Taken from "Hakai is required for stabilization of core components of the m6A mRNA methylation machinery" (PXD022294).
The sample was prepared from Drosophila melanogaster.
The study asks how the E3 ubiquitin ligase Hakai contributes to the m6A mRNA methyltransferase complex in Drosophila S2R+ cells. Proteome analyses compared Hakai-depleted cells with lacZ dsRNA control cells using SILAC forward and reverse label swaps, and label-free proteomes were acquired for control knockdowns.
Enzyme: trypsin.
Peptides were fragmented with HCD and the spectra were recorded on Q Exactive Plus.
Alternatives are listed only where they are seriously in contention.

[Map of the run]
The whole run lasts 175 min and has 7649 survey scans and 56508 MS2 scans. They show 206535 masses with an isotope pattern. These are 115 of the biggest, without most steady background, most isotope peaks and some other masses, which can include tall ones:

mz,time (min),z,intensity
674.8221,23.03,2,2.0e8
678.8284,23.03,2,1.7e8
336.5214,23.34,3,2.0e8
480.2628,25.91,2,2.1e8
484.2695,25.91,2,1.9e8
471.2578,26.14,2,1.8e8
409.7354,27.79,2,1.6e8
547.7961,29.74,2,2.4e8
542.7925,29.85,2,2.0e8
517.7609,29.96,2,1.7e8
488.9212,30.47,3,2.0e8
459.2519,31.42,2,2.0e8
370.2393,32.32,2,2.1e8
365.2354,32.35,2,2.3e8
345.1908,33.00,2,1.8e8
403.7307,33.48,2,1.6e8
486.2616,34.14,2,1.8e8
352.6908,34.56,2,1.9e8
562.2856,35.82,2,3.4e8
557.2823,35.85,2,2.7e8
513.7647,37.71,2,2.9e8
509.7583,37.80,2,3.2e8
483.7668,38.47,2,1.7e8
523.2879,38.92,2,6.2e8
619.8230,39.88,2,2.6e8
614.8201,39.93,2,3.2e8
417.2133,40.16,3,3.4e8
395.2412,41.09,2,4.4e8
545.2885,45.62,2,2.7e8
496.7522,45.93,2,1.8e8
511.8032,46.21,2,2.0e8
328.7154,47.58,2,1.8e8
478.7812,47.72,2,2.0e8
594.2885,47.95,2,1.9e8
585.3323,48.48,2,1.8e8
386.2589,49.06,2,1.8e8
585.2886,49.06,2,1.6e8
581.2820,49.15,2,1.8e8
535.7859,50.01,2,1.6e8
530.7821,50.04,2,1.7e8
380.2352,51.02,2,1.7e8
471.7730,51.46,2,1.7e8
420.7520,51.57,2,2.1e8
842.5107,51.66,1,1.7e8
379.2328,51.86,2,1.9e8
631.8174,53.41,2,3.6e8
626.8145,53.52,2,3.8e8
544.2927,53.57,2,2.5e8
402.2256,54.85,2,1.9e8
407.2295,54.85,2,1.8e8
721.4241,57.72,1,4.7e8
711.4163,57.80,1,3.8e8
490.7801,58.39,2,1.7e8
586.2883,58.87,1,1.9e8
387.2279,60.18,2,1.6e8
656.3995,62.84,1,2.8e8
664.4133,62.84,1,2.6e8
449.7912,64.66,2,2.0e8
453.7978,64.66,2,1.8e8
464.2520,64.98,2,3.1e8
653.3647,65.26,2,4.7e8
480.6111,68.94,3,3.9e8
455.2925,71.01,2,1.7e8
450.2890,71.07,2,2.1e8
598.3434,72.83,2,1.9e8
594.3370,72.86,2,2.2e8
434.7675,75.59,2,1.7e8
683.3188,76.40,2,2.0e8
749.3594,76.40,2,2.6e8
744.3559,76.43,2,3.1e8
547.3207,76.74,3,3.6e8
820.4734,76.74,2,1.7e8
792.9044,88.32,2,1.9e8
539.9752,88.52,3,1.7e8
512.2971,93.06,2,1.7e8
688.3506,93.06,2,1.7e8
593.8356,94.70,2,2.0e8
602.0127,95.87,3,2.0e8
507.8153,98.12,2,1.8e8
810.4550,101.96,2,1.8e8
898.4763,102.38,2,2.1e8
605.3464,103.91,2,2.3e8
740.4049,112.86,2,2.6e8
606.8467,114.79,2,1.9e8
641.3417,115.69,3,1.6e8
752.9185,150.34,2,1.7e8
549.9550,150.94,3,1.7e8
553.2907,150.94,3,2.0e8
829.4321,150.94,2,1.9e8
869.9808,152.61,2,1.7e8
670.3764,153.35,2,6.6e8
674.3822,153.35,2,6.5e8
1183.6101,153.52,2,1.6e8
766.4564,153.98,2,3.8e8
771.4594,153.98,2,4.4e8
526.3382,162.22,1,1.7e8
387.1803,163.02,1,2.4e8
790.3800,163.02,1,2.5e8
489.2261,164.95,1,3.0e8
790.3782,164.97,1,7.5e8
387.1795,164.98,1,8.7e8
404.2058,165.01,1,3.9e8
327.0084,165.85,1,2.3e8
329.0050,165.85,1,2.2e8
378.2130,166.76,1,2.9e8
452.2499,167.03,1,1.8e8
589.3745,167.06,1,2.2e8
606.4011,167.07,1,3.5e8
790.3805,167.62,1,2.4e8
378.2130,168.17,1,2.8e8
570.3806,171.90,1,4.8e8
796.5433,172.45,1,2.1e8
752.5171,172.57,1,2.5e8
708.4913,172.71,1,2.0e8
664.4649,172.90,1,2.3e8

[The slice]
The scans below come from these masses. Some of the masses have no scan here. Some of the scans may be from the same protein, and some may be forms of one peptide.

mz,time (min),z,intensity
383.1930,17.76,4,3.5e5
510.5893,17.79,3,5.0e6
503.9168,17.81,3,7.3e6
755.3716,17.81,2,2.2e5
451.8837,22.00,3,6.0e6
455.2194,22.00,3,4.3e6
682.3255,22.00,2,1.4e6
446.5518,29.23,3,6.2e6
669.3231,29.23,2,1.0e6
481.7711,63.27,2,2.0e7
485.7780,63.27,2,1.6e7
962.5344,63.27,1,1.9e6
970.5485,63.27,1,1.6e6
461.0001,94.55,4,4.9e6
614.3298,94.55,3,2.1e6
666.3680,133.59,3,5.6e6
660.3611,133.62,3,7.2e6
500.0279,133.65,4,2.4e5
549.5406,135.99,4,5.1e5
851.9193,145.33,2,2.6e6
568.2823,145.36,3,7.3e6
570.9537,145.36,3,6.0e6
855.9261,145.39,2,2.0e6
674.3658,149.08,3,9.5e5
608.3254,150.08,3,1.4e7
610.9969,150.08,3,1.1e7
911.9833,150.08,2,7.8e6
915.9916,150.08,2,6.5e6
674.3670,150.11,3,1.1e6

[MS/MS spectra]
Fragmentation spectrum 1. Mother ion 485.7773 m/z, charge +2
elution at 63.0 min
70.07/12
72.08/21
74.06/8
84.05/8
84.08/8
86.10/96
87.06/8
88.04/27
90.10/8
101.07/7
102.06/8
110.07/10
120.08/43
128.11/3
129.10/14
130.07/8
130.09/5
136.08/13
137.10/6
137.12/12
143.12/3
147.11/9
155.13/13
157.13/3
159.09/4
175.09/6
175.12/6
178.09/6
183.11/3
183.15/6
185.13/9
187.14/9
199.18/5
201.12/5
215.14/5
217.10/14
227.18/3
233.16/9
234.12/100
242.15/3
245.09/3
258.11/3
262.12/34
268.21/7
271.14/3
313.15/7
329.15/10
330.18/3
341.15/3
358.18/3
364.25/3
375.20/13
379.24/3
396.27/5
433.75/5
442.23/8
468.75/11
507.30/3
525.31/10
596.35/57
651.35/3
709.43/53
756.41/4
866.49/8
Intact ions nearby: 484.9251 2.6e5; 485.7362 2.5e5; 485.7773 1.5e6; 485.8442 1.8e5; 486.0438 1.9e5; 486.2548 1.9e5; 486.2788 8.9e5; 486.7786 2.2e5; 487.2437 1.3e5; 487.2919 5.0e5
Candidate: NFIAEQIK[+8.0142] (high)
Source protein: Sorting nexin (SH3PX1, Q9NCC3)
Labelled peaks:
- 84.05: imm E-H2O
- 86.10: imm L/I
- 87.06: a1
- 101.07: imm Q
- 102.06: imm E
- 120.08: imm F
- 137.12: y1-H2O
- 155.13: y1
- 157.13: int. IA-CO
- 185.13: int. IA
- 234.12: a2
- 242.15: int. QI
- 245.09: b2-NH3
- 258.11: int. EQ
- 262.12: b2
- 268.21: y2
- 329.15: int. AEQ
- 358.18: b3-NH3
- 375.20: b3
- 379.24: y3-NH3
- 396.27: y3
- 442.23: int. IAEQ
- 507.30: y4-H2O
- 525.31: y4
- 596.35: y5
- 709.43: y6

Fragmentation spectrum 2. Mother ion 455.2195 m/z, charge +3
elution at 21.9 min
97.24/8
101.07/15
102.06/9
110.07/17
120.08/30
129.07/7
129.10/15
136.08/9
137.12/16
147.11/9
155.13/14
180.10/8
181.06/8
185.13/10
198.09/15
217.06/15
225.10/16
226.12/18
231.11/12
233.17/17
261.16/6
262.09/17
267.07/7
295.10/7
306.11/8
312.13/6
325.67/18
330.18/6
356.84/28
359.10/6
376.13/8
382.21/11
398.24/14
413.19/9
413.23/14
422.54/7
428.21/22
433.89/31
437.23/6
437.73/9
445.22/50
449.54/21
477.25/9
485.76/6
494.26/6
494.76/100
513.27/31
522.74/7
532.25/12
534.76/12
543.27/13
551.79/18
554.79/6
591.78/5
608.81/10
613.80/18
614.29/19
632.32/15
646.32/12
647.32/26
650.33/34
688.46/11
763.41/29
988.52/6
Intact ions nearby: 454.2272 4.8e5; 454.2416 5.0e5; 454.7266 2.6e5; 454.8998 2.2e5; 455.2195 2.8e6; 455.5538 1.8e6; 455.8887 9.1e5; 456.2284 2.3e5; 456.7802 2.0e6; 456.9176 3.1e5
Candidate: M[+15.9949]NNPQLHDVNR[+10.0083] (high)
Source protein: Sorting nexin (SH3PX1, Q9NCC3)
Labelled peaks:
- 101.07: imm Q
- 110.07: imm H
- 185.13: y1
- 198.09: b2-CH4SO
- 226.12: int. PQ
- 262.09: b2
- 312.13: b3-CH4SO
- 325.67: y5^2
- 330.18: y8^3
- 359.10: b3-NH3
- 376.13: b3
- 382.21: y6^2
- 398.24: y3
- 433.89: prec-CH4SO^3
- 437.23: y7-H2O^2
- 437.73: y7-NH3^2
- 449.54: prec-NH3^3
- 485.76: y8-H2O^2
- 494.76: y8^2
- 513.27: y4
- 543.27: y9-NH3^2
- 551.79: y9^2
- 608.81: y10^2
- 632.32: y5-H2O
- 650.33: y5
- 763.41: y6
- 988.52: y8

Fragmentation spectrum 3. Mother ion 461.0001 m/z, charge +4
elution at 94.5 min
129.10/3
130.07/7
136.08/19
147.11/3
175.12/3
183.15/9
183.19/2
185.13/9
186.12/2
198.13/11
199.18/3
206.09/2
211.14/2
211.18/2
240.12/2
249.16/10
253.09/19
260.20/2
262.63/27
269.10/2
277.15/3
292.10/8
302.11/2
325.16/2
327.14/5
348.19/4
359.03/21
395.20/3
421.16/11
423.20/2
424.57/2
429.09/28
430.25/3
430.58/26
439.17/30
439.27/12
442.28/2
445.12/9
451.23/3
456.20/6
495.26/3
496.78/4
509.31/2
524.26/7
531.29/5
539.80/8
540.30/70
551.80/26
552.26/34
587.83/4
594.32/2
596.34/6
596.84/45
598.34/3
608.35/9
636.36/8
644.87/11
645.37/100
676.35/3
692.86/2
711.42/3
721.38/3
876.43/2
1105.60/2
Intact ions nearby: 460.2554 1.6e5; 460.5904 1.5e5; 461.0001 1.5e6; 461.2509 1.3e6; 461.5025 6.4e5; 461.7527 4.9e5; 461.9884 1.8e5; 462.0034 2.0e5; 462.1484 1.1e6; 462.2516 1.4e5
Candidate: HDWIPLSDR[+10.0083]LHIYR[+10.0083] (high)
Source protein: Sorting nexin (SH3PX1, Q9NCC3)
Labelled peaks:
- 136.08: imm Y
- 183.15: int. IP-CO
- 185.13: y1
- 211.14: int. IP
- 249.16: int. IY-CO
- 253.09: b2
- 277.15: int. IY
- 302.11: int. DW
- 325.16: b5^2
- 348.19: y2
- 421.16: b3-H2O
- 430.58: y10^3
- 439.17: b3
- 439.27: y6^2
- 496.78: y7^2
- 524.26: a4
- 531.29: y8-H2O^2
- 540.30: y8^2
- 552.26: b4
- 587.83: y9-H2O^2
- 596.84: y9^2
- 598.34: y4
- 636.36: y10-H2O^2
- 645.37: y10^2
- 711.42: y5

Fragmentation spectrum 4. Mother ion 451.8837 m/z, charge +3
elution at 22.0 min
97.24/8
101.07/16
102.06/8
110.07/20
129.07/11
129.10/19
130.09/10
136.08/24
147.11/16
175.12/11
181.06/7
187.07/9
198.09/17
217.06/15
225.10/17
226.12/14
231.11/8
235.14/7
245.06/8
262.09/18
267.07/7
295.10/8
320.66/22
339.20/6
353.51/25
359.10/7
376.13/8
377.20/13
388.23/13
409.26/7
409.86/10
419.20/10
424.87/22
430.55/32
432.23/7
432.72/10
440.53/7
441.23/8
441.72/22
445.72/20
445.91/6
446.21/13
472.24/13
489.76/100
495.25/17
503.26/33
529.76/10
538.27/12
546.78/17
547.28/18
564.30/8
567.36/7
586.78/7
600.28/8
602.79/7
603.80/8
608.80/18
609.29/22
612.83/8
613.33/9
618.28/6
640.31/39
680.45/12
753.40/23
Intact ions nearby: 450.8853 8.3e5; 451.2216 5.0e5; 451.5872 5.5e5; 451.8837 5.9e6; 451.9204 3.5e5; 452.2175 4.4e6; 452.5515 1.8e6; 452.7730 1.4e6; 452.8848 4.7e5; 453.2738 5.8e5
Relative to scan 2, this peptide measures about 10.01 Da lighter. The peaks in common include that scan's b2 and b3. Shifted by that mass, divided by the ion's charge: that scan's y1 to 175.12, y3 to 388.23, y4 to 503.26, y5 to 640.31, y5^2 to 320.66.
Candidate: M[+15.9949]NNPQLHDVNR (high)
Source protein: Sorting nexin (SH3PX1, Q9NCC3)
Labelled peaks:
- 101.07: imm Q
- 110.07: imm H
- 175.12: y1
- 198.09: b2-CH4SO
- 226.12: int. PQ
- 245.06: b2-NH3
- 262.09: b2
- 320.66: y5^2
- 339.20: int. PQL
- 359.10: b3-NH3
- 376.13: b3
- 377.20: y6^2
- 388.23: y3
- 430.55: prec-CH4SO^3
- 432.23: y7-H2O^2
- 432.72: y7-NH3^2
- 441.23: y7^2
- 446.21: prec-NH3^3
- 489.76: y8^2
- 503.26: y4
- 538.27: y9-NH3^2
- 546.78: y9^2
- 547.28: y9^2+i
- 603.80: y10^2
- 640.31: y5
- 753.40: y6

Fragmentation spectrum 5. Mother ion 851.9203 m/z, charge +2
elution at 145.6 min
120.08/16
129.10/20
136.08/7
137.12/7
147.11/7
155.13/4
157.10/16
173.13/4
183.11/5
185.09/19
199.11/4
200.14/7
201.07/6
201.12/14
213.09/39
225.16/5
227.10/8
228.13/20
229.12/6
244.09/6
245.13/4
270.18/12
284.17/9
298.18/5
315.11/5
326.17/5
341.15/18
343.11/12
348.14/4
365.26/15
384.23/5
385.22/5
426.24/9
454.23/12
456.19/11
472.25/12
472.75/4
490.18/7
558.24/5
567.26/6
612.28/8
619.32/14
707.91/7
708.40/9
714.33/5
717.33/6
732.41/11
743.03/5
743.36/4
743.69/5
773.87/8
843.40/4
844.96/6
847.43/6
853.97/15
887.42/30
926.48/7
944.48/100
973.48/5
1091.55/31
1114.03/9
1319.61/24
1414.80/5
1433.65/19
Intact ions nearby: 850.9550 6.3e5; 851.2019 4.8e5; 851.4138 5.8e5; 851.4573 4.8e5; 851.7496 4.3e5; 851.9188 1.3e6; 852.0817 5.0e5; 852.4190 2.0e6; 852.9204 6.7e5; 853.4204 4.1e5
Candidate: GVLNC[+125.0477]FPDIFSTHK (high)
Source protein: Sorting nexin (SH3PX1, Q9NCC3)
Labelled peaks:
- 120.08: imm F
- 129.10: a2
- 147.11: y1
- 157.10: b2
- 185.09: int. PD-CO
- 200.14: int. LN-CO
- 201.12: int. DI-CO
- 213.09: int. PD
- 228.13: int. LN
- 229.12: int. DI
- 245.13: int. FP
- 270.18: b3
- 284.17: y2
- 315.11: int. NC[+125.0477]-CO
- 326.17: int. PDI
- 343.11: int. NC[+125.0477]
- 384.23: b4
- 385.22: y3
- 456.19: int. LNC[+125.0477]
- 472.25: y4
- 472.75: y8^2
- 490.18: int. NC[+125.0477]F
- 612.28: b5
- 619.32: y5
- 717.33: y11^2
- 732.41: y6
- 773.87: y12^2
- 843.40: prec-NH3^2
- 847.43: y7
- 926.48: y8-H2O
- 944.48: y8
- 1091.55: y9
- 1319.61: y10
- 1433.65: y11

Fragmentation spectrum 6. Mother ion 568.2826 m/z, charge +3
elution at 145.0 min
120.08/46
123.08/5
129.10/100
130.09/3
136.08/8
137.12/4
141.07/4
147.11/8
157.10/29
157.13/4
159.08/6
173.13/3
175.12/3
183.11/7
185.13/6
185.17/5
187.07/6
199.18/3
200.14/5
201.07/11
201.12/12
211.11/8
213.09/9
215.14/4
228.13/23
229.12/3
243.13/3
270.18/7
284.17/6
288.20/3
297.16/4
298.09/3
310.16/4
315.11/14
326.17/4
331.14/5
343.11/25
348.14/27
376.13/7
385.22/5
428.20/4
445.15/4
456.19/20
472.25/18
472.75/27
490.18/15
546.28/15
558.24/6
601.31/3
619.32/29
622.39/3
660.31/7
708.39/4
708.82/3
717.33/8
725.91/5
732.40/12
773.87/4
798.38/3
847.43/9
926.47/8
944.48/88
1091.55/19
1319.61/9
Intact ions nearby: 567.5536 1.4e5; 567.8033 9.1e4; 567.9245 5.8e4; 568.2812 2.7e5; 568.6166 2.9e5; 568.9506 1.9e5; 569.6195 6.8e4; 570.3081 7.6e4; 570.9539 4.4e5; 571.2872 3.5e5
The same neutral mass as scan 5, at another charge. Recurring here: that scan's y6, y7, y8, y8^2, y9, y10, y11^2 and y12^2.
Candidate: GVLNC[+125.0477]FPDIFSTHK (high)
Source protein: Sorting nexin (SH3PX1, Q9NCC3)
Labelled peaks:
- 120.08: imm F
- 129.10: a2
- 130.09: y1-NH3
- 147.11: y1
- 157.10: b2
- 200.14: int. LN-CO
- 201.12: int. DI-CO
- 213.09: int. PD
- 228.13: int. LN
- 229.12: int. DI
- 270.18: b3
- 284.17: y2
- 310.16: y5^2
- 315.11: int. NC[+125.0477]-CO
- 326.17: int. PDI
- 343.11: int. NC[+125.0477]
- 348.14: int. C[+125.0477]F-CO
- 376.13: int. C[+125.0477]F
- 385.22: y3
- 456.19: int. LNC[+125.0477]
- 472.25: y4
- 472.75: y8^2
- 490.18: int. NC[+125.0477]F
- 546.28: y9^2
- 601.31: y5-H2O
- 619.32: y5
- 660.31: y10^2
- 708.82: y11-NH3^2
- 717.33: y11^2
- 732.40: y6
- 773.87: y12^2
- 847.43: y7
- 926.47: y8-H2O
- 944.48: y8
- 1091.55: y9
- 1319.61: y10

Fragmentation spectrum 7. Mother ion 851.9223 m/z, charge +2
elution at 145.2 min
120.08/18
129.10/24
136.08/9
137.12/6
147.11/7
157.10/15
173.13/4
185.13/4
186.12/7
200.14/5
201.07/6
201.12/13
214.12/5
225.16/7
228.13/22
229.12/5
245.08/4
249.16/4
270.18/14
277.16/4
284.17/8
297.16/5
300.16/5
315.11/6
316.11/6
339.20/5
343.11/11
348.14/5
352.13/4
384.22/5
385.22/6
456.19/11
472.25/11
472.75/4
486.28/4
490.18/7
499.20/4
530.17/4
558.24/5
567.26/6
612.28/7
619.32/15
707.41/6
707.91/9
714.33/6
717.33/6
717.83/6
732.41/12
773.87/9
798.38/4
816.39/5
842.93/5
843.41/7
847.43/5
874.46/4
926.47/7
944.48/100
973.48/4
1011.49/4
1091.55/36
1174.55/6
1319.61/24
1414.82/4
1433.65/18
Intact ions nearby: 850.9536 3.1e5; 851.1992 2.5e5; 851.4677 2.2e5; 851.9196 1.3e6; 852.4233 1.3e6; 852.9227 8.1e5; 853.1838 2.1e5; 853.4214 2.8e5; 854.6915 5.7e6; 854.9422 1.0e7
The same precursor as scan 5 and at about the same time. Shared peaks include that scan's y7, y8, y8^2, y9, y10, y11, y11^2 and y12^2.
Candidate: GVLNC[+125.0477]FPDIFSTHK (high)
Source protein: Sorting nexin (SH3PX1, Q9NCC3)
Labelled peaks:
- 120.08: imm F
- 129.10: a2
- 147.11: y1
- 157.10: b2
- 200.14: int. LN-CO
- 201.12: int. DI-CO
- 228.13: int. LN
- 229.12: int. DI
- 270.18: b3
- 284.17: y2
- 315.11: int. NC[+125.0477]-CO
- 343.11: int. NC[+125.0477]
- 384.22: b4
- 385.22: y3
- 456.19: int. LNC[+125.0477]
- 472.25: y4
- 472.75: y8^2
- 490.18: int. NC[+125.0477]F
- 612.28: b5
- 619.32: y5
- 717.33: y11^2
- 717.83: y11^2+i
- 732.41: y6
- 773.87: y12^2
- 843.41: prec-NH3^2
- 847.43: y7
- 926.47: y8-H2O
- 944.48: y8
- 1091.55: y9
- 1319.61: y10
- 1433.65: y11

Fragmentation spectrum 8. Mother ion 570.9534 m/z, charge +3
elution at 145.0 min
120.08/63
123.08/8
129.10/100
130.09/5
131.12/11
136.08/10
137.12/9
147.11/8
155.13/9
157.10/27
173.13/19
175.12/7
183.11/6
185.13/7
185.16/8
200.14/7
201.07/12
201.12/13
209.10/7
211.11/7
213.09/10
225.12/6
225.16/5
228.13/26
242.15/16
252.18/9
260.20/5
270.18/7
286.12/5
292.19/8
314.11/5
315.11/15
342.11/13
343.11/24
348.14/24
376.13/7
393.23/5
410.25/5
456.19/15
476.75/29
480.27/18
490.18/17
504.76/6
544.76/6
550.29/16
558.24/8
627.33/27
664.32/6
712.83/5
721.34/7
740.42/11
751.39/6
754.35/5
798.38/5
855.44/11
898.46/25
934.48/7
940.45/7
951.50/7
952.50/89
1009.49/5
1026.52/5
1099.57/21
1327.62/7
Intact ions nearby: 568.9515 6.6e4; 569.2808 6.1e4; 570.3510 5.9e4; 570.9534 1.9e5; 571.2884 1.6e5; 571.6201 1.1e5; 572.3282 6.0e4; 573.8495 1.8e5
Against scan 7, the neutral mass is about 8.01 Da heavier. The peaks in common include scan 7's b2 and b3. Shifted by that mass: scan 7's y1 to 155.13, y2 to 292.19, y3 to 393.23, y4 to 480.27, y5 to 627.33.
Candidate: GVLNC[+125.0477]FPDIFSTHK[+8.0142] (high)
Source protein: Sorting nexin (SH3PX1, Q9NCC3)
Labelled peaks:
- 120.08: imm F
- 129.10: a2
- 137.12: y1-H2O
- 155.13: y1
- 157.10: b2
- 200.14: int. LN-CO
- 213.09: int. PD
- 228.13: int. LN
- 270.18: b3
- 292.19: y2
- 315.11: int. NC[+125.0477]-CO
- 343.11: int. NC[+125.0477]
- 348.14: int. C[+125.0477]F-CO
- 376.13: int. C[+125.0477]F
- 393.23: y3
- 456.19: int. LNC[+125.0477]
- 476.75: y8^2
- 480.27: y4
- 490.18: int. NC[+125.0477]F
- 550.29: y9^2
- 627.33: y5
- 664.32: y10^2
- 712.83: y11-NH3^2
- 721.34: y11^2
- 740.42: y6
- 855.44: y7
- 934.48: y8-H2O
- 952.50: y8
- 1099.57: y9
- 1327.62: y10

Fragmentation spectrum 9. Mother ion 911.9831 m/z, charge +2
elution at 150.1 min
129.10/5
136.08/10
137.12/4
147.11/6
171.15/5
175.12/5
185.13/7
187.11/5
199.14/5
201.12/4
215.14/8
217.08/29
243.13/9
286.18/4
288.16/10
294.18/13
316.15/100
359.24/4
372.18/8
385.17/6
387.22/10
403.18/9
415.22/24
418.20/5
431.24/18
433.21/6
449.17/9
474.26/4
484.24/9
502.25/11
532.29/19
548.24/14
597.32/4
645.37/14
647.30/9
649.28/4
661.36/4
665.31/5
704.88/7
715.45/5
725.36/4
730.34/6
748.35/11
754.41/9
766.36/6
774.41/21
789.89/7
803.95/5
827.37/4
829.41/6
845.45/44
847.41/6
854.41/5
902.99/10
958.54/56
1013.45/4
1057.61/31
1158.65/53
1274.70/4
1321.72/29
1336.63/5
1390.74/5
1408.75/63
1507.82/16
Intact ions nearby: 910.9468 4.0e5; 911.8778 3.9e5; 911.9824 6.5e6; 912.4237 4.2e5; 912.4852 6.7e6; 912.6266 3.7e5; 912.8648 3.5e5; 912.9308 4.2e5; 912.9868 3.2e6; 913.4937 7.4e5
Candidate: TDVVSYTVLAELTHFK (high)
Source protein: Sorting nexin (SH3PX1, Q9NCC3)
Labelled peaks:
- 129.10: y1-H2O
- 136.08: imm Y
- 147.11: y1
- 171.15: int. VV-CO
- 185.13: int. LA
- 187.11: int. VS
- 199.14: int. VV
- 201.12: int. TV
- 215.14: int. LT
- 217.08: b2
- 243.13: int. EL
- 286.18: int. VVS
- 288.16: a3
- 294.18: y2
- 316.15: b3
- 387.22: a4
- 415.22: b4
- 431.24: y3
- 484.24: b5-H2O
- 502.25: b5
- 532.29: y4
- 645.37: y5
- 647.30: b6-H2O
- 661.36: y11^2
- 665.31: b6
- 704.88: y12^2
- 748.35: b7-H2O
- 754.41: y13^2
- 766.36: b7
- 774.41: y6
- 803.95: y14^2
- 845.45: y7
- 958.54: y8
- 1057.61: y9
- 1158.65: y10
- 1321.72: y11
- 1390.74: y12-H2O
- 1408.75: y12
- 1507.82: y13

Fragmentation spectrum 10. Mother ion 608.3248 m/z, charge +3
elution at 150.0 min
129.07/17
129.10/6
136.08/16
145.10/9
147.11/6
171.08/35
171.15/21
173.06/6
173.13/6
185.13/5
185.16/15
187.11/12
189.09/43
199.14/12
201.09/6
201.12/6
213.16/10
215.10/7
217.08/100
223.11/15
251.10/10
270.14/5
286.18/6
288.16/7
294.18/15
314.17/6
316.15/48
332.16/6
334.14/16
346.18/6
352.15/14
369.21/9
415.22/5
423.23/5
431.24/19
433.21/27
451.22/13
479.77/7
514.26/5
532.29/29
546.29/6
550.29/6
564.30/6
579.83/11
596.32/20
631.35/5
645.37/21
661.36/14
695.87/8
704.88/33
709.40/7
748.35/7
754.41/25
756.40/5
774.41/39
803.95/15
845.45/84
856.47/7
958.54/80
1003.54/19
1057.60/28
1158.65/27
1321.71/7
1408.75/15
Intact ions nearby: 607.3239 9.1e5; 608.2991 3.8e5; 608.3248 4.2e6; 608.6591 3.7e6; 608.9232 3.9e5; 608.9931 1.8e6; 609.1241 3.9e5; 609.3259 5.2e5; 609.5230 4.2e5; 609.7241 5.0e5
The same neutral mass as scan 9, at another charge and at about the same time. The peaks in common include that scan's y9, y10, y11, y11^2, y12, y12^2, y13^2 and y14^2.
Candidate: TDVVSYTVLAELTHFK (high)
Source protein: Sorting nexin (SH3PX1, Q9NCC3)
Labelled peaks:
- 129.10: y1-H2O
- 136.08: imm Y
- 147.11: y1
- 171.15: int. VV-CO
- 173.13: int. TV-CO
- 185.13: int. LA
- 185.16: int. VL-CO
- 187.11: int. VS
- 189.09: a2
- 199.14: int. VV
- 201.09: int. AE
- 201.12: int. TV
- 213.16: int. VL
- 215.10: int. DV
- 217.08: b2
- 223.11: int. SY-CO
- 251.10: int. SY
- 286.18: int. VVS
- 288.16: a3
- 294.18: y2
- 314.17: int. DVV
- 316.15: b3
- 334.14: int. SYT-H2O
- 352.15: int. SYT
- 415.22: b4
- 423.23: y7^2
- 431.24: y3
- 451.22: int. VSYT
- 479.77: y8^2
- 532.29: y4
- 579.83: y10^2
- 645.37: y5
- 661.36: y11^2
- 695.87: y12-H2O^2
- 704.88: y12^2
- 748.35: b7-H2O
- 754.41: y13^2
- 756.40: y6-H2O
- 774.41: y6
- 803.95: y14^2
- 845.45: y7
- 958.54: y8
- 1057.60: y9
- 1158.65: y10
- 1321.71: y11
- 1408.75: y12

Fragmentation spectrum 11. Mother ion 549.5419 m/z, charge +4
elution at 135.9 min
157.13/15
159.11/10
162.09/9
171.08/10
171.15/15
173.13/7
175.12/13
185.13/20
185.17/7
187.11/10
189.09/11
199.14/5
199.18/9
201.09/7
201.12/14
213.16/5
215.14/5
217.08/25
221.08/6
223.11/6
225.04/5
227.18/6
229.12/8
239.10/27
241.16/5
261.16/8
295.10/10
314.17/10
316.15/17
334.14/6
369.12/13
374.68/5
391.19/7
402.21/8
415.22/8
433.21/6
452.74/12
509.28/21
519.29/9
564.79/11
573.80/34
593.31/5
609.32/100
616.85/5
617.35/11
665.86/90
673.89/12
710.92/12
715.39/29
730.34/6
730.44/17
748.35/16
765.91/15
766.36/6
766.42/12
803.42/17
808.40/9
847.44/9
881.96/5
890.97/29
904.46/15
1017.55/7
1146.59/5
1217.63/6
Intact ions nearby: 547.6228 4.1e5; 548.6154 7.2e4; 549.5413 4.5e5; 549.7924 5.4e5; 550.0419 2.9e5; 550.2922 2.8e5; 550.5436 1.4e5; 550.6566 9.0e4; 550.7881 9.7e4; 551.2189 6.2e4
Compared with scan 10, this peptide measures about 372.19 Da heavier. The peaks in common include that scan's b2, b3 and b4. Shifted by that mass: scan 10's y1 to 519.29 (y4 here), y3 to 803.42 (y6 here), y4 to 904.46 (y7 here), y5 to 1017.55 (y8 here), y6 to 1146.59 (y9 here).
Candidate: TDVVSYTVLAELTHFKSER (high)
Source protein: Sorting nexin (SH3PX1, Q9NCC3)
Labelled peaks:
- 157.13: int. LA-CO
- 159.11: int. VS-CO
- 171.15: int. VV-CO
- 173.13: int. TV-CO
- 175.12: y1
- 185.13: int. LA
- 185.17: int. VL-CO
- 187.11: int. VS
- 189.09: a2
- 199.14: int. VV
- 201.09: int. AE
- 201.12: int. TV
- 213.16: int. VL
- 215.14: int. LT
- 217.08: b2
- 314.17: int. DVV
- 316.15: b3
- 391.19: y3
- 402.21: y6^2
- 415.22: b4
- 452.74: y7^2
- 509.28: y8^2
- 519.29: y4
- 564.79: y9-H2O^2
- 573.80: y9^2
- 609.32: y10^2
- 665.86: y11^2
- 715.39: y12^2
- 748.35: b7-H2O
- 766.36: b7
- 803.42: y6
- 881.96: y15-H2O^2
- 890.97: y15^2
- 904.46: y7
- 1017.55: y8
- 1146.59: y9
- 1217.63: y10

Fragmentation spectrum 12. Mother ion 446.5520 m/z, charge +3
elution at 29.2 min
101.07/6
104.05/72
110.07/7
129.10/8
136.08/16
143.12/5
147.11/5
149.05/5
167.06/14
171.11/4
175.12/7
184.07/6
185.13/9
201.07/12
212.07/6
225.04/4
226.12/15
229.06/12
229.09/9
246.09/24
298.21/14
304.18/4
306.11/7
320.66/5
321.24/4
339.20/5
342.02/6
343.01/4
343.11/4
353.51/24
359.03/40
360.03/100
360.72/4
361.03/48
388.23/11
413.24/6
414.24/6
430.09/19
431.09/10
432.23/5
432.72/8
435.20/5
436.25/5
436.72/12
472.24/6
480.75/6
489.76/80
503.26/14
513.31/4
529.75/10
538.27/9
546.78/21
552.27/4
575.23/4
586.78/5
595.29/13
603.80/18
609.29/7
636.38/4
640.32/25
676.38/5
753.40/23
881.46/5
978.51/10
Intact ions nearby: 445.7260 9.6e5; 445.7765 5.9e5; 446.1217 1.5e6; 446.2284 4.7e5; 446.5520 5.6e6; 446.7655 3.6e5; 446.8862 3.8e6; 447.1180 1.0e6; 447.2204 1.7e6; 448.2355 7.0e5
Compared with scan 4, this peptide measures about 16.00 Da lighter. Shared peaks include scan 4's y3, y4, y5, y5^2, y6, y8^2, y9^2 and y10^2. Moved by the same mass: that scan's b2 to 246.09.
Candidate: MNNPQLHDVNR (high)
Source protein: Sorting nexin (SH3PX1, Q9NCC3)
Labelled peaks:
- 101.07: imm Q
- 104.05: imm M
- 110.07: imm H
- 175.12: y1
- 226.12: int. PQ
- 229.06: b2-NH3
- 229.09: int. NN
- 246.09: b2
- 320.66: y5^2
- 339.20: int. PQL
- 343.11: b3-NH3
- 388.23: y3
- 432.23: y7-H2O^2
- 432.72: y7-NH3^2
- 480.75: y8-H2O^2
- 489.76: y8^2
- 503.26: y4
- 538.27: y9-NH3^2
- 546.78: y9^2
- 595.29: y10-NH3^2
- 603.80: y10^2
- 640.32: y5
- 753.40: y6
- 881.46: y7
- 978.51: y8

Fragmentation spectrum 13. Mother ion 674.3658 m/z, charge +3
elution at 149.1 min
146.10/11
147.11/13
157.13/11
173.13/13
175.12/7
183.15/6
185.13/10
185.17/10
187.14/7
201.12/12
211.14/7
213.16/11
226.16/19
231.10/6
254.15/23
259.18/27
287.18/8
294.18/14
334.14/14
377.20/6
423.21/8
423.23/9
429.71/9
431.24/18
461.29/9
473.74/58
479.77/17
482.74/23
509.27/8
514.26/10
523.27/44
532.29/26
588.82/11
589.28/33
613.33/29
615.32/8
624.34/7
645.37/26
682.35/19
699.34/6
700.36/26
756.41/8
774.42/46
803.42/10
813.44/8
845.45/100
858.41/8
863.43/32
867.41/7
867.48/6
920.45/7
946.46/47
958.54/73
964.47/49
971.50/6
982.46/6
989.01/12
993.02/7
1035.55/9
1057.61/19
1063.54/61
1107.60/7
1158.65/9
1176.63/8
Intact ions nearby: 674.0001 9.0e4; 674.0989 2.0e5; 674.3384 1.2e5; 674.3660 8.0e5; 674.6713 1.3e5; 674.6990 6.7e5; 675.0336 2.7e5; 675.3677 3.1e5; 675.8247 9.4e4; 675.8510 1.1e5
Candidate: [+42.0106]-RTDVVSYTVLAELTHFK (very low)
Source protein: Sorting nexin (SH3PX1, Q9NCC3), if the peptide is right
Labelled peaks:
- 147.11: y1
- 157.13: int. LA-CO
- 173.13: int. TV-CO
- 185.13: int. LA
- 185.17: int. VL-CO
- 201.12: int. TV
- 213.16: int. VL
- 294.18: y2
- 423.21: b7-H2O^2
- 423.23: y7^2
- 431.24: y3
- 473.74: b8-H2O^2
- 479.77: y8^2
- 482.74: b8^2
- 514.26: b4
- 523.27: b9-H2O^2
- 532.29: y4
- 588.82: b10^2
- 613.33: b5
- 624.34: b11^2
- 645.37: y5
- 682.35: b6-H2O
- 700.36: b6
- 756.41: y6-H2O
- 774.42: y6
- 845.45: y7
- 863.43: b7
- 946.46: b8-H2O
- 958.54: y8
- 964.47: b8
- 1035.55: a9
- 1057.61: y9
- 1063.54: b9
- 1158.65: y10
- 1176.63: b10

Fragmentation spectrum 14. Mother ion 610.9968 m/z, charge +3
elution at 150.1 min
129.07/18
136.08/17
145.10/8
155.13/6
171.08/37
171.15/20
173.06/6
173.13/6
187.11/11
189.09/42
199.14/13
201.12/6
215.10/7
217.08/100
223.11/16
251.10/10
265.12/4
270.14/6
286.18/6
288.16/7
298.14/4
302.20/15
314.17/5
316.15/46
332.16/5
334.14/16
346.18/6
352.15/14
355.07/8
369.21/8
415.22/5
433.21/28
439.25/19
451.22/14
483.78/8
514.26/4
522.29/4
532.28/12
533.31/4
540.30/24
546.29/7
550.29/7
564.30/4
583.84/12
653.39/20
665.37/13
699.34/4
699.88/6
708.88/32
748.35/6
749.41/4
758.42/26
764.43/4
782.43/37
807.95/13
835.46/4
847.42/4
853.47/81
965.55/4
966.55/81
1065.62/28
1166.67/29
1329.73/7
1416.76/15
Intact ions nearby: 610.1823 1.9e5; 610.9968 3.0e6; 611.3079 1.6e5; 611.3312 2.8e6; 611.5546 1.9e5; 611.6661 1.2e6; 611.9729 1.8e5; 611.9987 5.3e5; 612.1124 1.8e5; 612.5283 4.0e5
Against scan 10, the neutral mass is about 8.02 Da heavier. Recurring here: that scan's b2, b3 and b4. Moved by the same mass: scan 10's y1 to 155.13, y2 to 302.20, y3 to 439.25, y4 to 540.30, y5 to 653.39.
Candidate: TDVVSYTVLAELTHFK[+8.0142] (high)
Source protein: Sorting nexin (SH3PX1, Q9NCC3)
Labelled peaks:
- 136.08: imm Y
- 155.13: y1
- 171.15: int. VV-CO
- 173.13: int. TV-CO
- 187.11: int. VS
- 189.09: a2
- 199.14: int. VV
- 201.12: int. TV
- 215.10: int. DV
- 217.08: b2
- 223.11: int. SY-CO
- 251.10: int. SY
- 265.12: int. YT
- 286.18: int. VVS
- 288.16: a3
- 298.14: b3-H2O
- 302.20: y2
- 314.17: int. DVV
- 316.15: b3
- 334.14: int. SYT-H2O
- 352.15: int. SYT
- 415.22: b4
- 439.25: y3
- 451.22: int. VSYT
- 483.78: y8^2
- 522.29: y4-H2O
- 533.31: y9^2
- 540.30: y4
- 583.84: y10^2
- 653.39: y5
- 665.37: y11^2
- 699.88: y12-H2O^2
- 708.88: y12^2
- 748.35: b7-H2O
- 749.41: y13-H2O^2
- 758.42: y13^2
- 782.43: y6
- 807.95: y14^2
- 835.46: y7-H2O
- 847.42: b8-H2O
- 853.47: y7
- 966.55: y8
- 1065.62: y9
- 1166.67: y10
- 1329.73: y11
- 1416.76: y12

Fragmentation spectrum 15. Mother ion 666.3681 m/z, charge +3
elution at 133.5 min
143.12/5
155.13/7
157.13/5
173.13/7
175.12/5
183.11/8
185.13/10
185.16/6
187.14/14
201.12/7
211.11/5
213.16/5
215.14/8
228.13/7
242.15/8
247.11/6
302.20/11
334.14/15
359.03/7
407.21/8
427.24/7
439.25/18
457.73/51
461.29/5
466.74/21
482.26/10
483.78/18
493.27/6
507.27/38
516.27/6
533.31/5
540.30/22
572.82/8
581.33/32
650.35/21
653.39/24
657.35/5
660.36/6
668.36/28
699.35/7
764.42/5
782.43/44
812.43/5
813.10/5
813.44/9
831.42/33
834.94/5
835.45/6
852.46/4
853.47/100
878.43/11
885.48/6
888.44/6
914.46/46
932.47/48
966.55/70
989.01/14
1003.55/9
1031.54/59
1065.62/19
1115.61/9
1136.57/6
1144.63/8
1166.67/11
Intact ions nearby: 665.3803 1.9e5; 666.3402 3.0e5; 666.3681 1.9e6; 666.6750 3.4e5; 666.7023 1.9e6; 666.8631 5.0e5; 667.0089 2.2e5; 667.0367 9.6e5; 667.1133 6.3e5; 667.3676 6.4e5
Compared with scan 14, this peptide measures about 166.11 Da heavier. The peaks in common include that scan's y5, y6, y7, y8, y8^2, y9, y9^2 and y10. Shifted by that mass: that scan's b3 to 482.26 (b4 here), b4 to 581.33 (b5 here).
Candidate: R[+10.0083]TDVVSYTVLAELTHFK[+8.0142] (high)
Source protein: Sorting nexin (SH3PX1, Q9NCC3)
Labelled peaks:
- 155.13: y1
- 157.13: int. LA-CO
- 173.13: int. TV-CO
- 183.11: int. TV-H2O
- 185.13: int. LA
- 185.16: int. VL-CO
- 187.14: int. LT-CO
- 201.12: int. TV
- 213.16: int. VL
- 215.14: int. LT
- 302.20: y2
- 407.21: b7-H2O^2
- 427.24: y7^2
- 439.25: y3
- 457.73: b8-H2O^2
- 466.74: b8^2
- 482.26: b4
- 483.78: y8^2
- 507.27: b9-H2O^2
- 516.27: b9^2
- 533.31: y9^2
- 540.30: y4
- 572.82: b10^2
- 581.33: b5
- 650.35: b6-H2O
- 653.39: y5
- 660.36: prec-H2O^3
- 668.36: b6
- 764.42: y6-H2O
- 782.43: y6
- 831.42: b7
- 835.45: y7-H2O
- 853.47: y7
- 914.46: b8-H2O
- 932.47: b8
- 966.55: y8
- 1003.55: a9
- 1031.54: b9
- 1065.62: y9
- 1144.63: b10
- 1166.67: y10

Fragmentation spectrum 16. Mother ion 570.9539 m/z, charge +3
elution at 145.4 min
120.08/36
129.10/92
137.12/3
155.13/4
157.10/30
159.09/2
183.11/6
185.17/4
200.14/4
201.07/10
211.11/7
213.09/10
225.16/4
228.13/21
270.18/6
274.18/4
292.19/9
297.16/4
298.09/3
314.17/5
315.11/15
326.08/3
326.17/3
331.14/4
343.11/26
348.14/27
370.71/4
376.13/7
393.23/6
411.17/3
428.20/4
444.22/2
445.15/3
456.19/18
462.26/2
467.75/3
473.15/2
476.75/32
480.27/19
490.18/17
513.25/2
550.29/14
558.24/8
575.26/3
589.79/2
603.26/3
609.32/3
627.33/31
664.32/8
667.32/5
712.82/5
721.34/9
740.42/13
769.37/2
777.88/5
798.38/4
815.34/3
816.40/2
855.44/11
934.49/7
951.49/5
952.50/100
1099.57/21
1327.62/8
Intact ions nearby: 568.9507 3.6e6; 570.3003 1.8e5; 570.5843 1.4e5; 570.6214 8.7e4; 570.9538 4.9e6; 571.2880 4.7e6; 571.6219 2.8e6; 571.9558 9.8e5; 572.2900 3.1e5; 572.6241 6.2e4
Same precursor as scan 8 and at about the same time. Shared peaks include scan 8's y7, y8, y8^2, y9, y9^2, y10, y10^2 and y11^2.
Candidate: GVLNC[+125.0477]FPDIFSTHK[+8.0142] (high)
Source protein: Sorting nexin (SH3PX1, Q9NCC3)
Labelled peaks:
- 120.08: imm F
- 129.10: a2
- 137.12: y1-H2O
- 155.13: y1
- 157.10: b2
- 200.14: int. LN-CO
- 213.09: int. PD
- 228.13: int. LN
- 270.18: b3
- 274.18: y2-H2O
- 292.19: y2
- 314.17: y5^2
- 315.11: int. NC[+125.0477]-CO
- 326.17: int. PDI
- 343.11: int. NC[+125.0477]
- 348.14: int. C[+125.0477]F-CO
- 370.71: y6^2
- 376.13: int. C[+125.0477]F
- 393.23: y3
- 456.19: int. LNC[+125.0477]
- 462.26: y4-H2O
- 467.75: y8-H2O^2
- 476.75: y8^2
- 480.27: y4
- 490.18: int. NC[+125.0477]F
- 550.29: y9^2
- 603.26: int. LNC[+125.0477]F
- 609.32: y5-H2O
- 627.33: y5
- 664.32: y10^2
- 712.82: y11-NH3^2
- 721.34: y11^2
- 740.42: y6
- 769.37: y12-NH3^2
- 777.88: y12^2
- 855.44: y7
- 934.49: y8-H2O
- 952.50: y8
- 1099.57: y9
- 1327.62: y10

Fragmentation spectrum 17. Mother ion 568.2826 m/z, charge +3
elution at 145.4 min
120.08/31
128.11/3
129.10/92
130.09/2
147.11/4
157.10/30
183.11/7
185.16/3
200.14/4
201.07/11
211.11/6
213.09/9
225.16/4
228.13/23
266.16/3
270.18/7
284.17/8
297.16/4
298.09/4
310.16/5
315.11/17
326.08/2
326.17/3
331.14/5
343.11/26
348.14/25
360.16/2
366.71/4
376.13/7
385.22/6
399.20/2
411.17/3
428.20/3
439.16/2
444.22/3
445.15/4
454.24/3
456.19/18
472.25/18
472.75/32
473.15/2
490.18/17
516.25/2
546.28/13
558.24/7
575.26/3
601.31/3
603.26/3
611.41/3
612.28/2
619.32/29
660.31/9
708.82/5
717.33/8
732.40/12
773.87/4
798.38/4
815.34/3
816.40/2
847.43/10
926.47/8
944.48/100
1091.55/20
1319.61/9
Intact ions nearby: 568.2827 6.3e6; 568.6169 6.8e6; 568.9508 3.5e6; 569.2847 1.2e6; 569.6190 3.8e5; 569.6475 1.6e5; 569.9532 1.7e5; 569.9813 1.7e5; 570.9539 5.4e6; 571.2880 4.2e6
The same precursor as scan 6 and at about the same time. The peaks in common include scan 6's y8, y8^2, y9, y9^2, y10, y10^2, y11^2 and y12^2.
Candidate: GVLNC[+125.0477]FPDIFSTHK (high)
Source protein: Sorting nexin (SH3PX1, Q9NCC3)
Labelled peaks:
- 120.08: imm F
- 129.10: a2
- 130.09: y1-NH3
- 147.11: y1
- 157.10: b2
- 200.14: int. LN-CO
- 213.09: int. PD
- 228.13: int. LN
- 266.16: y2-H2O
- 270.18: b3
- 284.17: y2
- 310.16: y5^2
- 315.11: int. NC[+125.0477]-CO
- 326.17: int. PDI
- 343.11: int. NC[+125.0477]
- 348.14: int. C[+125.0477]F-CO
- 360.16: int. FPD
- 366.71: y6^2
- 376.13: int. C[+125.0477]F
- 385.22: y3
- 454.24: y4-H2O
- 456.19: int. LNC[+125.0477]
- 472.25: y4
- 472.75: y8^2
- 490.18: int. NC[+125.0477]F
- 516.25: y12^3
- 546.28: y9^2
- 601.31: y5-H2O
- 603.26: int. LNC[+125.0477]F
- 612.28: b5
- 619.32: y5
- 660.31: y10^2
- 708.82: y11-NH3^2
- 717.33: y11^2
- 732.40: y6
- 773.87: y12^2
- 847.43: y7
- 926.47: y8-H2O
- 944.48: y8
- 1091.55: y9
- 1319.61: y10

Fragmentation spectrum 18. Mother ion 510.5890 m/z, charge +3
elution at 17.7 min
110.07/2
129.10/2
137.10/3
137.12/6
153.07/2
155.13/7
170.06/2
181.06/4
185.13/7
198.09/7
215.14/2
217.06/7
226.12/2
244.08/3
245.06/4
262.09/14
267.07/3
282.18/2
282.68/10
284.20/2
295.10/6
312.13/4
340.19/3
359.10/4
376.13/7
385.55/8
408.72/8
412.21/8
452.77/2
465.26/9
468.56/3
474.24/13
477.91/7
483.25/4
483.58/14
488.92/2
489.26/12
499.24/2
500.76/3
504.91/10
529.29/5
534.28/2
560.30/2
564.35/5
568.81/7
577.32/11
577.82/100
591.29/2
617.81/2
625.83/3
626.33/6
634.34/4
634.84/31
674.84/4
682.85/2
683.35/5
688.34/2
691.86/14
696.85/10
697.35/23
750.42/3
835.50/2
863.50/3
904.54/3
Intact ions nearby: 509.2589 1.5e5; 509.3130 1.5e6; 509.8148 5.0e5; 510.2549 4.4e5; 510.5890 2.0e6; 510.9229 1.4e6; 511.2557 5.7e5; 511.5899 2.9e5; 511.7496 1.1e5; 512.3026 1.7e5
Compared with scan 2, the neutral mass is about 166.11 Da heavier. Recurring here: scan 2's b2, b3 and y1. Moved by the same mass, divided by the ion's charge: that scan's y3 to 564.35 (y4 here), y5^2 to 408.72 (y6^2 here), y6^2 to 465.26 (y7^2 here), y8^2 to 577.82 (y9^2 here), y8^3 to 385.55 (y9^3 here).
Candidate: M[+15.9949]NNPQLHDVNR[+10.0083]R[+10.0083] (high)
Source protein: Sorting nexin (SH3PX1, Q9NCC3)
Labelled peaks:
- 110.07: imm H
- 185.13: y1
- 198.09: b2-CH4SO
- 226.12: int. PQ
- 244.08: b2-H2O
- 245.06: b2-NH3
- 262.09: b2
- 282.68: y4^2
- 312.13: b3-CH4SO
- 340.19: y5^2
- 359.10: b3-NH3
- 376.13: b3
- 385.55: y9^3
- 408.72: y6^2
- 465.26: y7^2
- 489.26: prec-CH4SO^3
- 504.91: prec-NH3^3
- 529.29: y8^2
- 564.35: y4
- 568.81: y9-H2O^2
- 577.82: y9^2
- 591.29: int. PQLHD
- 626.33: y10-NH3^2
- 634.84: y10^2
- 683.35: y11-NH3^2
- 691.86: y11^2

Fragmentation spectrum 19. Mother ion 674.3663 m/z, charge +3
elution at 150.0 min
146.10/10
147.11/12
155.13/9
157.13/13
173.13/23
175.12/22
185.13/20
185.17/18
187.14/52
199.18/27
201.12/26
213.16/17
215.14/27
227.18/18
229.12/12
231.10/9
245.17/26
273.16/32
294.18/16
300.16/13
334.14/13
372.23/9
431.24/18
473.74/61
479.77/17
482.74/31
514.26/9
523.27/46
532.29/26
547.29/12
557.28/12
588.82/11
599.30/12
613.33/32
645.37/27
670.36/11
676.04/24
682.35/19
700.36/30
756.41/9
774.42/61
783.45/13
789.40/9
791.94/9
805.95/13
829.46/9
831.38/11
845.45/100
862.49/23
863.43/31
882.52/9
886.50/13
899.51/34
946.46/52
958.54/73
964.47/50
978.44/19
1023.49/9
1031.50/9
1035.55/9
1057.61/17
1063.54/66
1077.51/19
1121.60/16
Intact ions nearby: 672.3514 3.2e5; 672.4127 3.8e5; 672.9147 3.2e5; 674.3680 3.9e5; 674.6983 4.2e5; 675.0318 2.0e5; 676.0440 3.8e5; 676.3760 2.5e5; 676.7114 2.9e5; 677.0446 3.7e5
Candidate: [+42.0106]-RTDVVSYTVLAELTHFK (very low)
Source protein: Sorting nexin (SH3PX1, Q9NCC3), if the peptide is right
Labelled peaks:
- 147.11: y1
- 157.13: int. LA-CO
- 173.13: int. TV-CO
- 185.13: int. LA
- 185.17: int. VL-CO
- 187.14: int. LT-CO
- 201.12: int. TV
- 213.16: int. VL
- 215.14: int. LT
- 294.18: y2
- 431.24: y3
- 473.74: b8-H2O^2
- 479.77: y8^2
- 482.74: b8^2
- 514.26: b4
- 523.27: b9-H2O^2
- 532.29: y4
- 588.82: b10^2
- 613.33: b5
- 645.37: y5
- 682.35: b6-H2O
- 700.36: b6
- 756.41: y6-H2O
- 774.42: y6
- 845.45: y7
- 863.43: b7
- 946.46: b8-H2O
- 958.54: y8
- 964.47: b8
- 1035.55: a9
- 1057.61: y9
- 1063.54: b9

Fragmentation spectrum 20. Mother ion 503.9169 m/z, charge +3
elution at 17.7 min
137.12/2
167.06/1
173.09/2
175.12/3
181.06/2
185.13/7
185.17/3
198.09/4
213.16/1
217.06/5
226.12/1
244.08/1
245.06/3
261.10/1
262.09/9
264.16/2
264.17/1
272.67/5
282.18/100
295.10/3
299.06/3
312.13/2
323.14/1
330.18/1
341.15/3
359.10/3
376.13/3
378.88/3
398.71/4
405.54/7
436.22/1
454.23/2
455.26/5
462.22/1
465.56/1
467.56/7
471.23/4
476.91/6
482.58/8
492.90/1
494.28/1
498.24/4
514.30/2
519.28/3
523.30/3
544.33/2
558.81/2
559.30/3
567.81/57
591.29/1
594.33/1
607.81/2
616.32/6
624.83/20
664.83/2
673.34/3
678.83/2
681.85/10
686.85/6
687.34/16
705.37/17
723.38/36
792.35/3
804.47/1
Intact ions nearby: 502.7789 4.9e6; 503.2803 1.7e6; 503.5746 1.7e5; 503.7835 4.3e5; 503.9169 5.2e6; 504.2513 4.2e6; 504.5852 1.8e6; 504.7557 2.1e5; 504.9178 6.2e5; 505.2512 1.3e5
Compared with scan 18, the neutral mass is about 20.02 Da lighter. Shared peaks include scan 18's b2 and b3. Moved by the same mass, divided by the ion's charge: scan 18's y4 to 544.33, y4^2 to 272.67, y5^2 to 330.18, y6^2 to 398.71, y7^2 to 455.26.
Candidate: M[+15.9949]NNPQLHDVNRR (high)
Source protein: Sorting nexin (SH3PX1, Q9NCC3)
Labelled peaks:
- 175.12: y1
- 198.09: b2-CH4SO
- 244.08: b2-H2O
- 245.06: b2-NH3
- 262.09: b2
- 264.16: y4-NH3^2
- 272.67: y4^2
- 312.13: b3-CH4SO
- 330.18: y5^2
- 359.10: b3-NH3
- 376.13: b3
- 378.88: y9^3
- 398.71: y6^2
- 455.26: y7^2
- 482.58: prec-CH4SO^3
- 498.24: prec-NH3^3
- 519.28: y8^2
- 544.33: y4
- 558.81: y9-H2O^2
- 559.30: y9-NH3^2
- 567.81: y9^2
- 591.29: int. PQLHD
- 616.32: y10-NH3^2
- 624.83: y10^2
- 673.34: y11-NH3^2
- 681.85: y11^2

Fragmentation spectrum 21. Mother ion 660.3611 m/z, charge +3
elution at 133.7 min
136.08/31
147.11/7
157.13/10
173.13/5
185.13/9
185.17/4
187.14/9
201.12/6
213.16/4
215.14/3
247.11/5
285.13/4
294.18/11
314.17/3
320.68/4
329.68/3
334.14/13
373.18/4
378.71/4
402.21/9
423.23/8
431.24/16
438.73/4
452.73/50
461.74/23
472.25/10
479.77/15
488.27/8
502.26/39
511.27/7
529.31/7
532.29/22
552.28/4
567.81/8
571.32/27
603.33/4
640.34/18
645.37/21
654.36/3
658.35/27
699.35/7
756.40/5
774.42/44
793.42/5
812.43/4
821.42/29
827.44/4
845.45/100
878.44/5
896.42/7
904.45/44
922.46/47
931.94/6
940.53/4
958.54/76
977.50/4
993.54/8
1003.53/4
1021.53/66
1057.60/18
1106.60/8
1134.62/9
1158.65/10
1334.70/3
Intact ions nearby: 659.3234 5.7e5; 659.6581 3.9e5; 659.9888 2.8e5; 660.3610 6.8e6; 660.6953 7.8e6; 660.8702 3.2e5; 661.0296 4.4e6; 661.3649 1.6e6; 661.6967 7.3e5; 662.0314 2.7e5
Against scan 10, this peptide measures about 156.11 Da heavier. Shared peaks include that scan's y5, y6, y7, y7^2, y8, y8^2, y9 and y10. Shifted by that mass: scan 10's b2 to 373.18 (b3 here), b3 to 472.25 (b4 here), b4 to 571.32 (b5 here).
Candidate: RTDVVSYTVLAELTHFK (high)
Source protein: Sorting nexin (SH3PX1, Q9NCC3)
Labelled peaks:
- 136.08: imm Y
- 147.11: y1
- 157.13: int. LA-CO
- 173.13: int. TV-CO
- 185.13: int. LA
- 185.17: int. VL-CO
- 187.14: int. LT-CO
- 201.12: int. TV
- 213.16: int. VL
- 215.14: int. LT
- 285.13: int. HF
- 294.18: y2
- 314.17: int. DVV
- 320.68: b6-H2O^2
- 329.68: b6^2
- 373.18: b3
- 378.71: y6-H2O^2
- 402.21: b7-H2O^2
- 423.23: y7^2
- 431.24: y3
- 452.73: b8-H2O^2
- 461.74: b8^2
- 472.25: b4
- 479.77: y8^2
- 502.26: b9-H2O^2
- 511.27: b9^2
- 529.31: y9^2
- 532.29: y4
- 567.81: b10^2
- 571.32: b5
- 603.33: b11^2
- 640.34: b6-H2O
- 645.37: y5
- 654.36: prec-H2O^3
- 658.35: b6
- 756.40: y6-H2O
- 774.42: y6
- 793.42: a7
- 821.42: b7
- 827.44: y7-H2O
- 845.45: y7
- 904.45: b8-H2O
- 922.46: b8
- 940.53: y8-H2O
- 958.54: y8
- 993.54: a9
- 1003.53: b9-H2O
- 1021.53: b9
- 1057.60: y9
- 1134.62: b10
- 1158.65: y10
- 1334.70: b12

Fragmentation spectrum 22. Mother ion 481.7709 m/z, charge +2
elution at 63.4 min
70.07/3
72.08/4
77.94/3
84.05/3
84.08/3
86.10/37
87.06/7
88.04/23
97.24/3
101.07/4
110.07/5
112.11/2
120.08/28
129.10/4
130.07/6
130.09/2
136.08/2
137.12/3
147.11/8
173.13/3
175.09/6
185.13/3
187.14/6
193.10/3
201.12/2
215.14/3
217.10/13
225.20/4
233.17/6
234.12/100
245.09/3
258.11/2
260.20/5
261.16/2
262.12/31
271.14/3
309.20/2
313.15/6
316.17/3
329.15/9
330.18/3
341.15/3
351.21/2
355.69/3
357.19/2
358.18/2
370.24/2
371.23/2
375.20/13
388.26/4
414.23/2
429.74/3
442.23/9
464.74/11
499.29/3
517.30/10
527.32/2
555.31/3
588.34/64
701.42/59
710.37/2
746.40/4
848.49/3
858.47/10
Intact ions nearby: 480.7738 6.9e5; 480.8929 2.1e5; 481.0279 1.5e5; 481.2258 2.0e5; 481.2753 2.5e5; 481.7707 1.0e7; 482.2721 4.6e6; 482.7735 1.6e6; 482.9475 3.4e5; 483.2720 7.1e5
Compared with scan 1, this peptide measures about 8.01 Da lighter. Recurring here: that scan's b2 and b3. Shifted by that mass: scan 1's y1 to 147.11, y2 to 260.20, y3 to 388.26, y4 to 517.30, y5 to 588.34.
Candidate: NFIAEQIK (high)
Source protein: Sorting nexin (SH3PX1, Q9NCC3)
Labelled peaks:
- 84.05: imm E-H2O
- 84.08: imm K-NH3
- 86.10: imm L/I
- 87.06: a1
- 101.07: imm Q
- 120.08: imm F
- 129.10: y1-H2O
- 130.09: y1-NH3
- 147.11: y1
- 185.13: int. IA
- 233.17: int. FI-CO
- 234.12: a2
- 245.09: b2-NH3
- 258.11: int. EQ
- 260.20: y2
- 261.16: int. FI
- 262.12: b2
- 329.15: int. AEQ
- 351.21: y6^2
- 357.19: b3-H2O
- 358.18: b3-NH3
- 370.24: y3-H2O
- 371.23: y3-NH3
- 375.20: b3
- 388.26: y3
- 442.23: int. IAEQ
- 499.29: y4-H2O
- 517.30: y4
- 588.34: y5
- 701.42: y6
- 848.49: y7

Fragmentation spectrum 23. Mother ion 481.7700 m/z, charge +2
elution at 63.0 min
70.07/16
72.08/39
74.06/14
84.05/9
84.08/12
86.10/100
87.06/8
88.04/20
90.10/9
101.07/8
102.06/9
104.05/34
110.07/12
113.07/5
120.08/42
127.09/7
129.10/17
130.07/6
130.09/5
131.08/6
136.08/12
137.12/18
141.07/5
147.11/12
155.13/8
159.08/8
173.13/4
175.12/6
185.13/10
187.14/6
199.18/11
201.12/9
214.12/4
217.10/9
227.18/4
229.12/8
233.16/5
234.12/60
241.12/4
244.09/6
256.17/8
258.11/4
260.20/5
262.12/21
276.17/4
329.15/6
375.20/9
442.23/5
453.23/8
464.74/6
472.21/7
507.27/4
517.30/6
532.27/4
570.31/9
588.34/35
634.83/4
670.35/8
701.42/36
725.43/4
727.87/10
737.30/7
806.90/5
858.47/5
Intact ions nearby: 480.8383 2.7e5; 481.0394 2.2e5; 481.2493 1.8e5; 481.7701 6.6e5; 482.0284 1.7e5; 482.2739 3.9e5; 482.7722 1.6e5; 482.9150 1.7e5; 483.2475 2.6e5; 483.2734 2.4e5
Same precursor as scan 22 and at about the same time. Shared peaks include that scan's b2, b3, y1, y2, y4, y5 and y6.
Candidate: NFIAEQIK (high)
Source protein: Sorting nexin (SH3PX1, Q9NCC3)
Labelled peaks:
- 84.05: imm E-H2O
- 84.08: imm K-NH3
- 86.10: imm L/I
- 87.06: a1
- 101.07: imm Q
- 102.06: imm E
- 120.08: imm F
- 129.10: y1-H2O
- 130.09: y1-NH3
- 147.11: y1
- 185.13: int. IA
- 234.12: a2
- 258.11: int. EQ
- 260.20: y2
- 262.12: b2
- 329.15: int. AEQ
- 375.20: b3
- 442.23: int. IAEQ
- 517.30: y4
- 588.34: y5
- 701.42: y6

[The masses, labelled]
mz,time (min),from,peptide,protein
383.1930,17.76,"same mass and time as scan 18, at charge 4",M[+15.9949]NNPQLHDVNR[+10.0083]R[+10.0083],SH3PX1
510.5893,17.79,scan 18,M[+15.9949]NNPQLHDVNR[+10.0083]R[+10.0083],SH3PX1
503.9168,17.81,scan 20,M[+15.9949]NNPQLHDVNRR,SH3PX1
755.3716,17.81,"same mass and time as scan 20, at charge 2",M[+15.9949]NNPQLHDVNRR,SH3PX1
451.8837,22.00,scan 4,M[+15.9949]NNPQLHDVNR,SH3PX1
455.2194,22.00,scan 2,M[+15.9949]NNPQLHDVNR[+10.0083],SH3PX1
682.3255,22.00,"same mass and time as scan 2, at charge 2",M[+15.9949]NNPQLHDVNR[+10.0083],SH3PX1
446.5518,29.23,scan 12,MNNPQLHDVNR,SH3PX1
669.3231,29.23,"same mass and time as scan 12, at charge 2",MNNPQLHDVNR,SH3PX1
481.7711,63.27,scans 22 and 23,NFIAEQIK,SH3PX1
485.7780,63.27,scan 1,NFIAEQIK[+8.0142],SH3PX1
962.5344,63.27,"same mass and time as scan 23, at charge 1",NFIAEQIK,SH3PX1
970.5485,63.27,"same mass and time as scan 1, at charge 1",NFIAEQIK[+8.0142],SH3PX1
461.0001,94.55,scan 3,HDWIPLSDR[+10.0083]LHIYR[+10.0083],SH3PX1
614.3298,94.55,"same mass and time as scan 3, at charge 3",HDWIPLSDR[+10.0083]LHIYR[+10.0083],SH3PX1
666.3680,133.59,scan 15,R[+10.0083]TDVVSYTVLAELTHFK[+8.0142],SH3PX1
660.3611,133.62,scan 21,RTDVVSYTVLAELTHFK,SH3PX1
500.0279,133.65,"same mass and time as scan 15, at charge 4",R[+10.0083]TDVVSYTVLAELTHFK[+8.0142],SH3PX1
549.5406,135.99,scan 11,TDVVSYTVLAELTHFKSER,SH3PX1
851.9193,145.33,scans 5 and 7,GVLNC[+125.0477]FPDIFSTHK,SH3PX1
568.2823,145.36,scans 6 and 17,GVLNC[+125.0477]FPDIFSTHK,SH3PX1
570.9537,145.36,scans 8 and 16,GVLNC[+125.0477]FPDIFSTHK[+8.0142],SH3PX1
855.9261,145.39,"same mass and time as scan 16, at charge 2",GVLNC[+125.0477]FPDIFSTHK[+8.0142],SH3PX1
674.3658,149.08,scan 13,[+42.0106]-RTDVVSYTVLAELTHFK (only a guess),"SH3PX1, if the peptide is right"
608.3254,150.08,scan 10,TDVVSYTVLAELTHFK,SH3PX1
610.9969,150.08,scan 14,TDVVSYTVLAELTHFK[+8.0142],SH3PX1
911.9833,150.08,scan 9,TDVVSYTVLAELTHFK,SH3PX1
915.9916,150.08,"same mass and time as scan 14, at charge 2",TDVVSYTVLAELTHFK[+8.0142],SH3PX1
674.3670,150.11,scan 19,[+42.0106]-RTDVVSYTVLAELTHFK (only a guess),"SH3PX1, if the peptide is right"

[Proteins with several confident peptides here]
- Scans 1, 2, 3, 4, 5, 6, 7, 8, 9, 10, 11, 12, 14, 15, 16, 17, 18, 20, 21, 22 and 23: 8 peptides of Sorting nexin (SH3PX1, Q9NCC3). These scans cover residues 456-483, 501-531 and 541-548 of its 565 residues. Scans 13 and 19 may belong here too.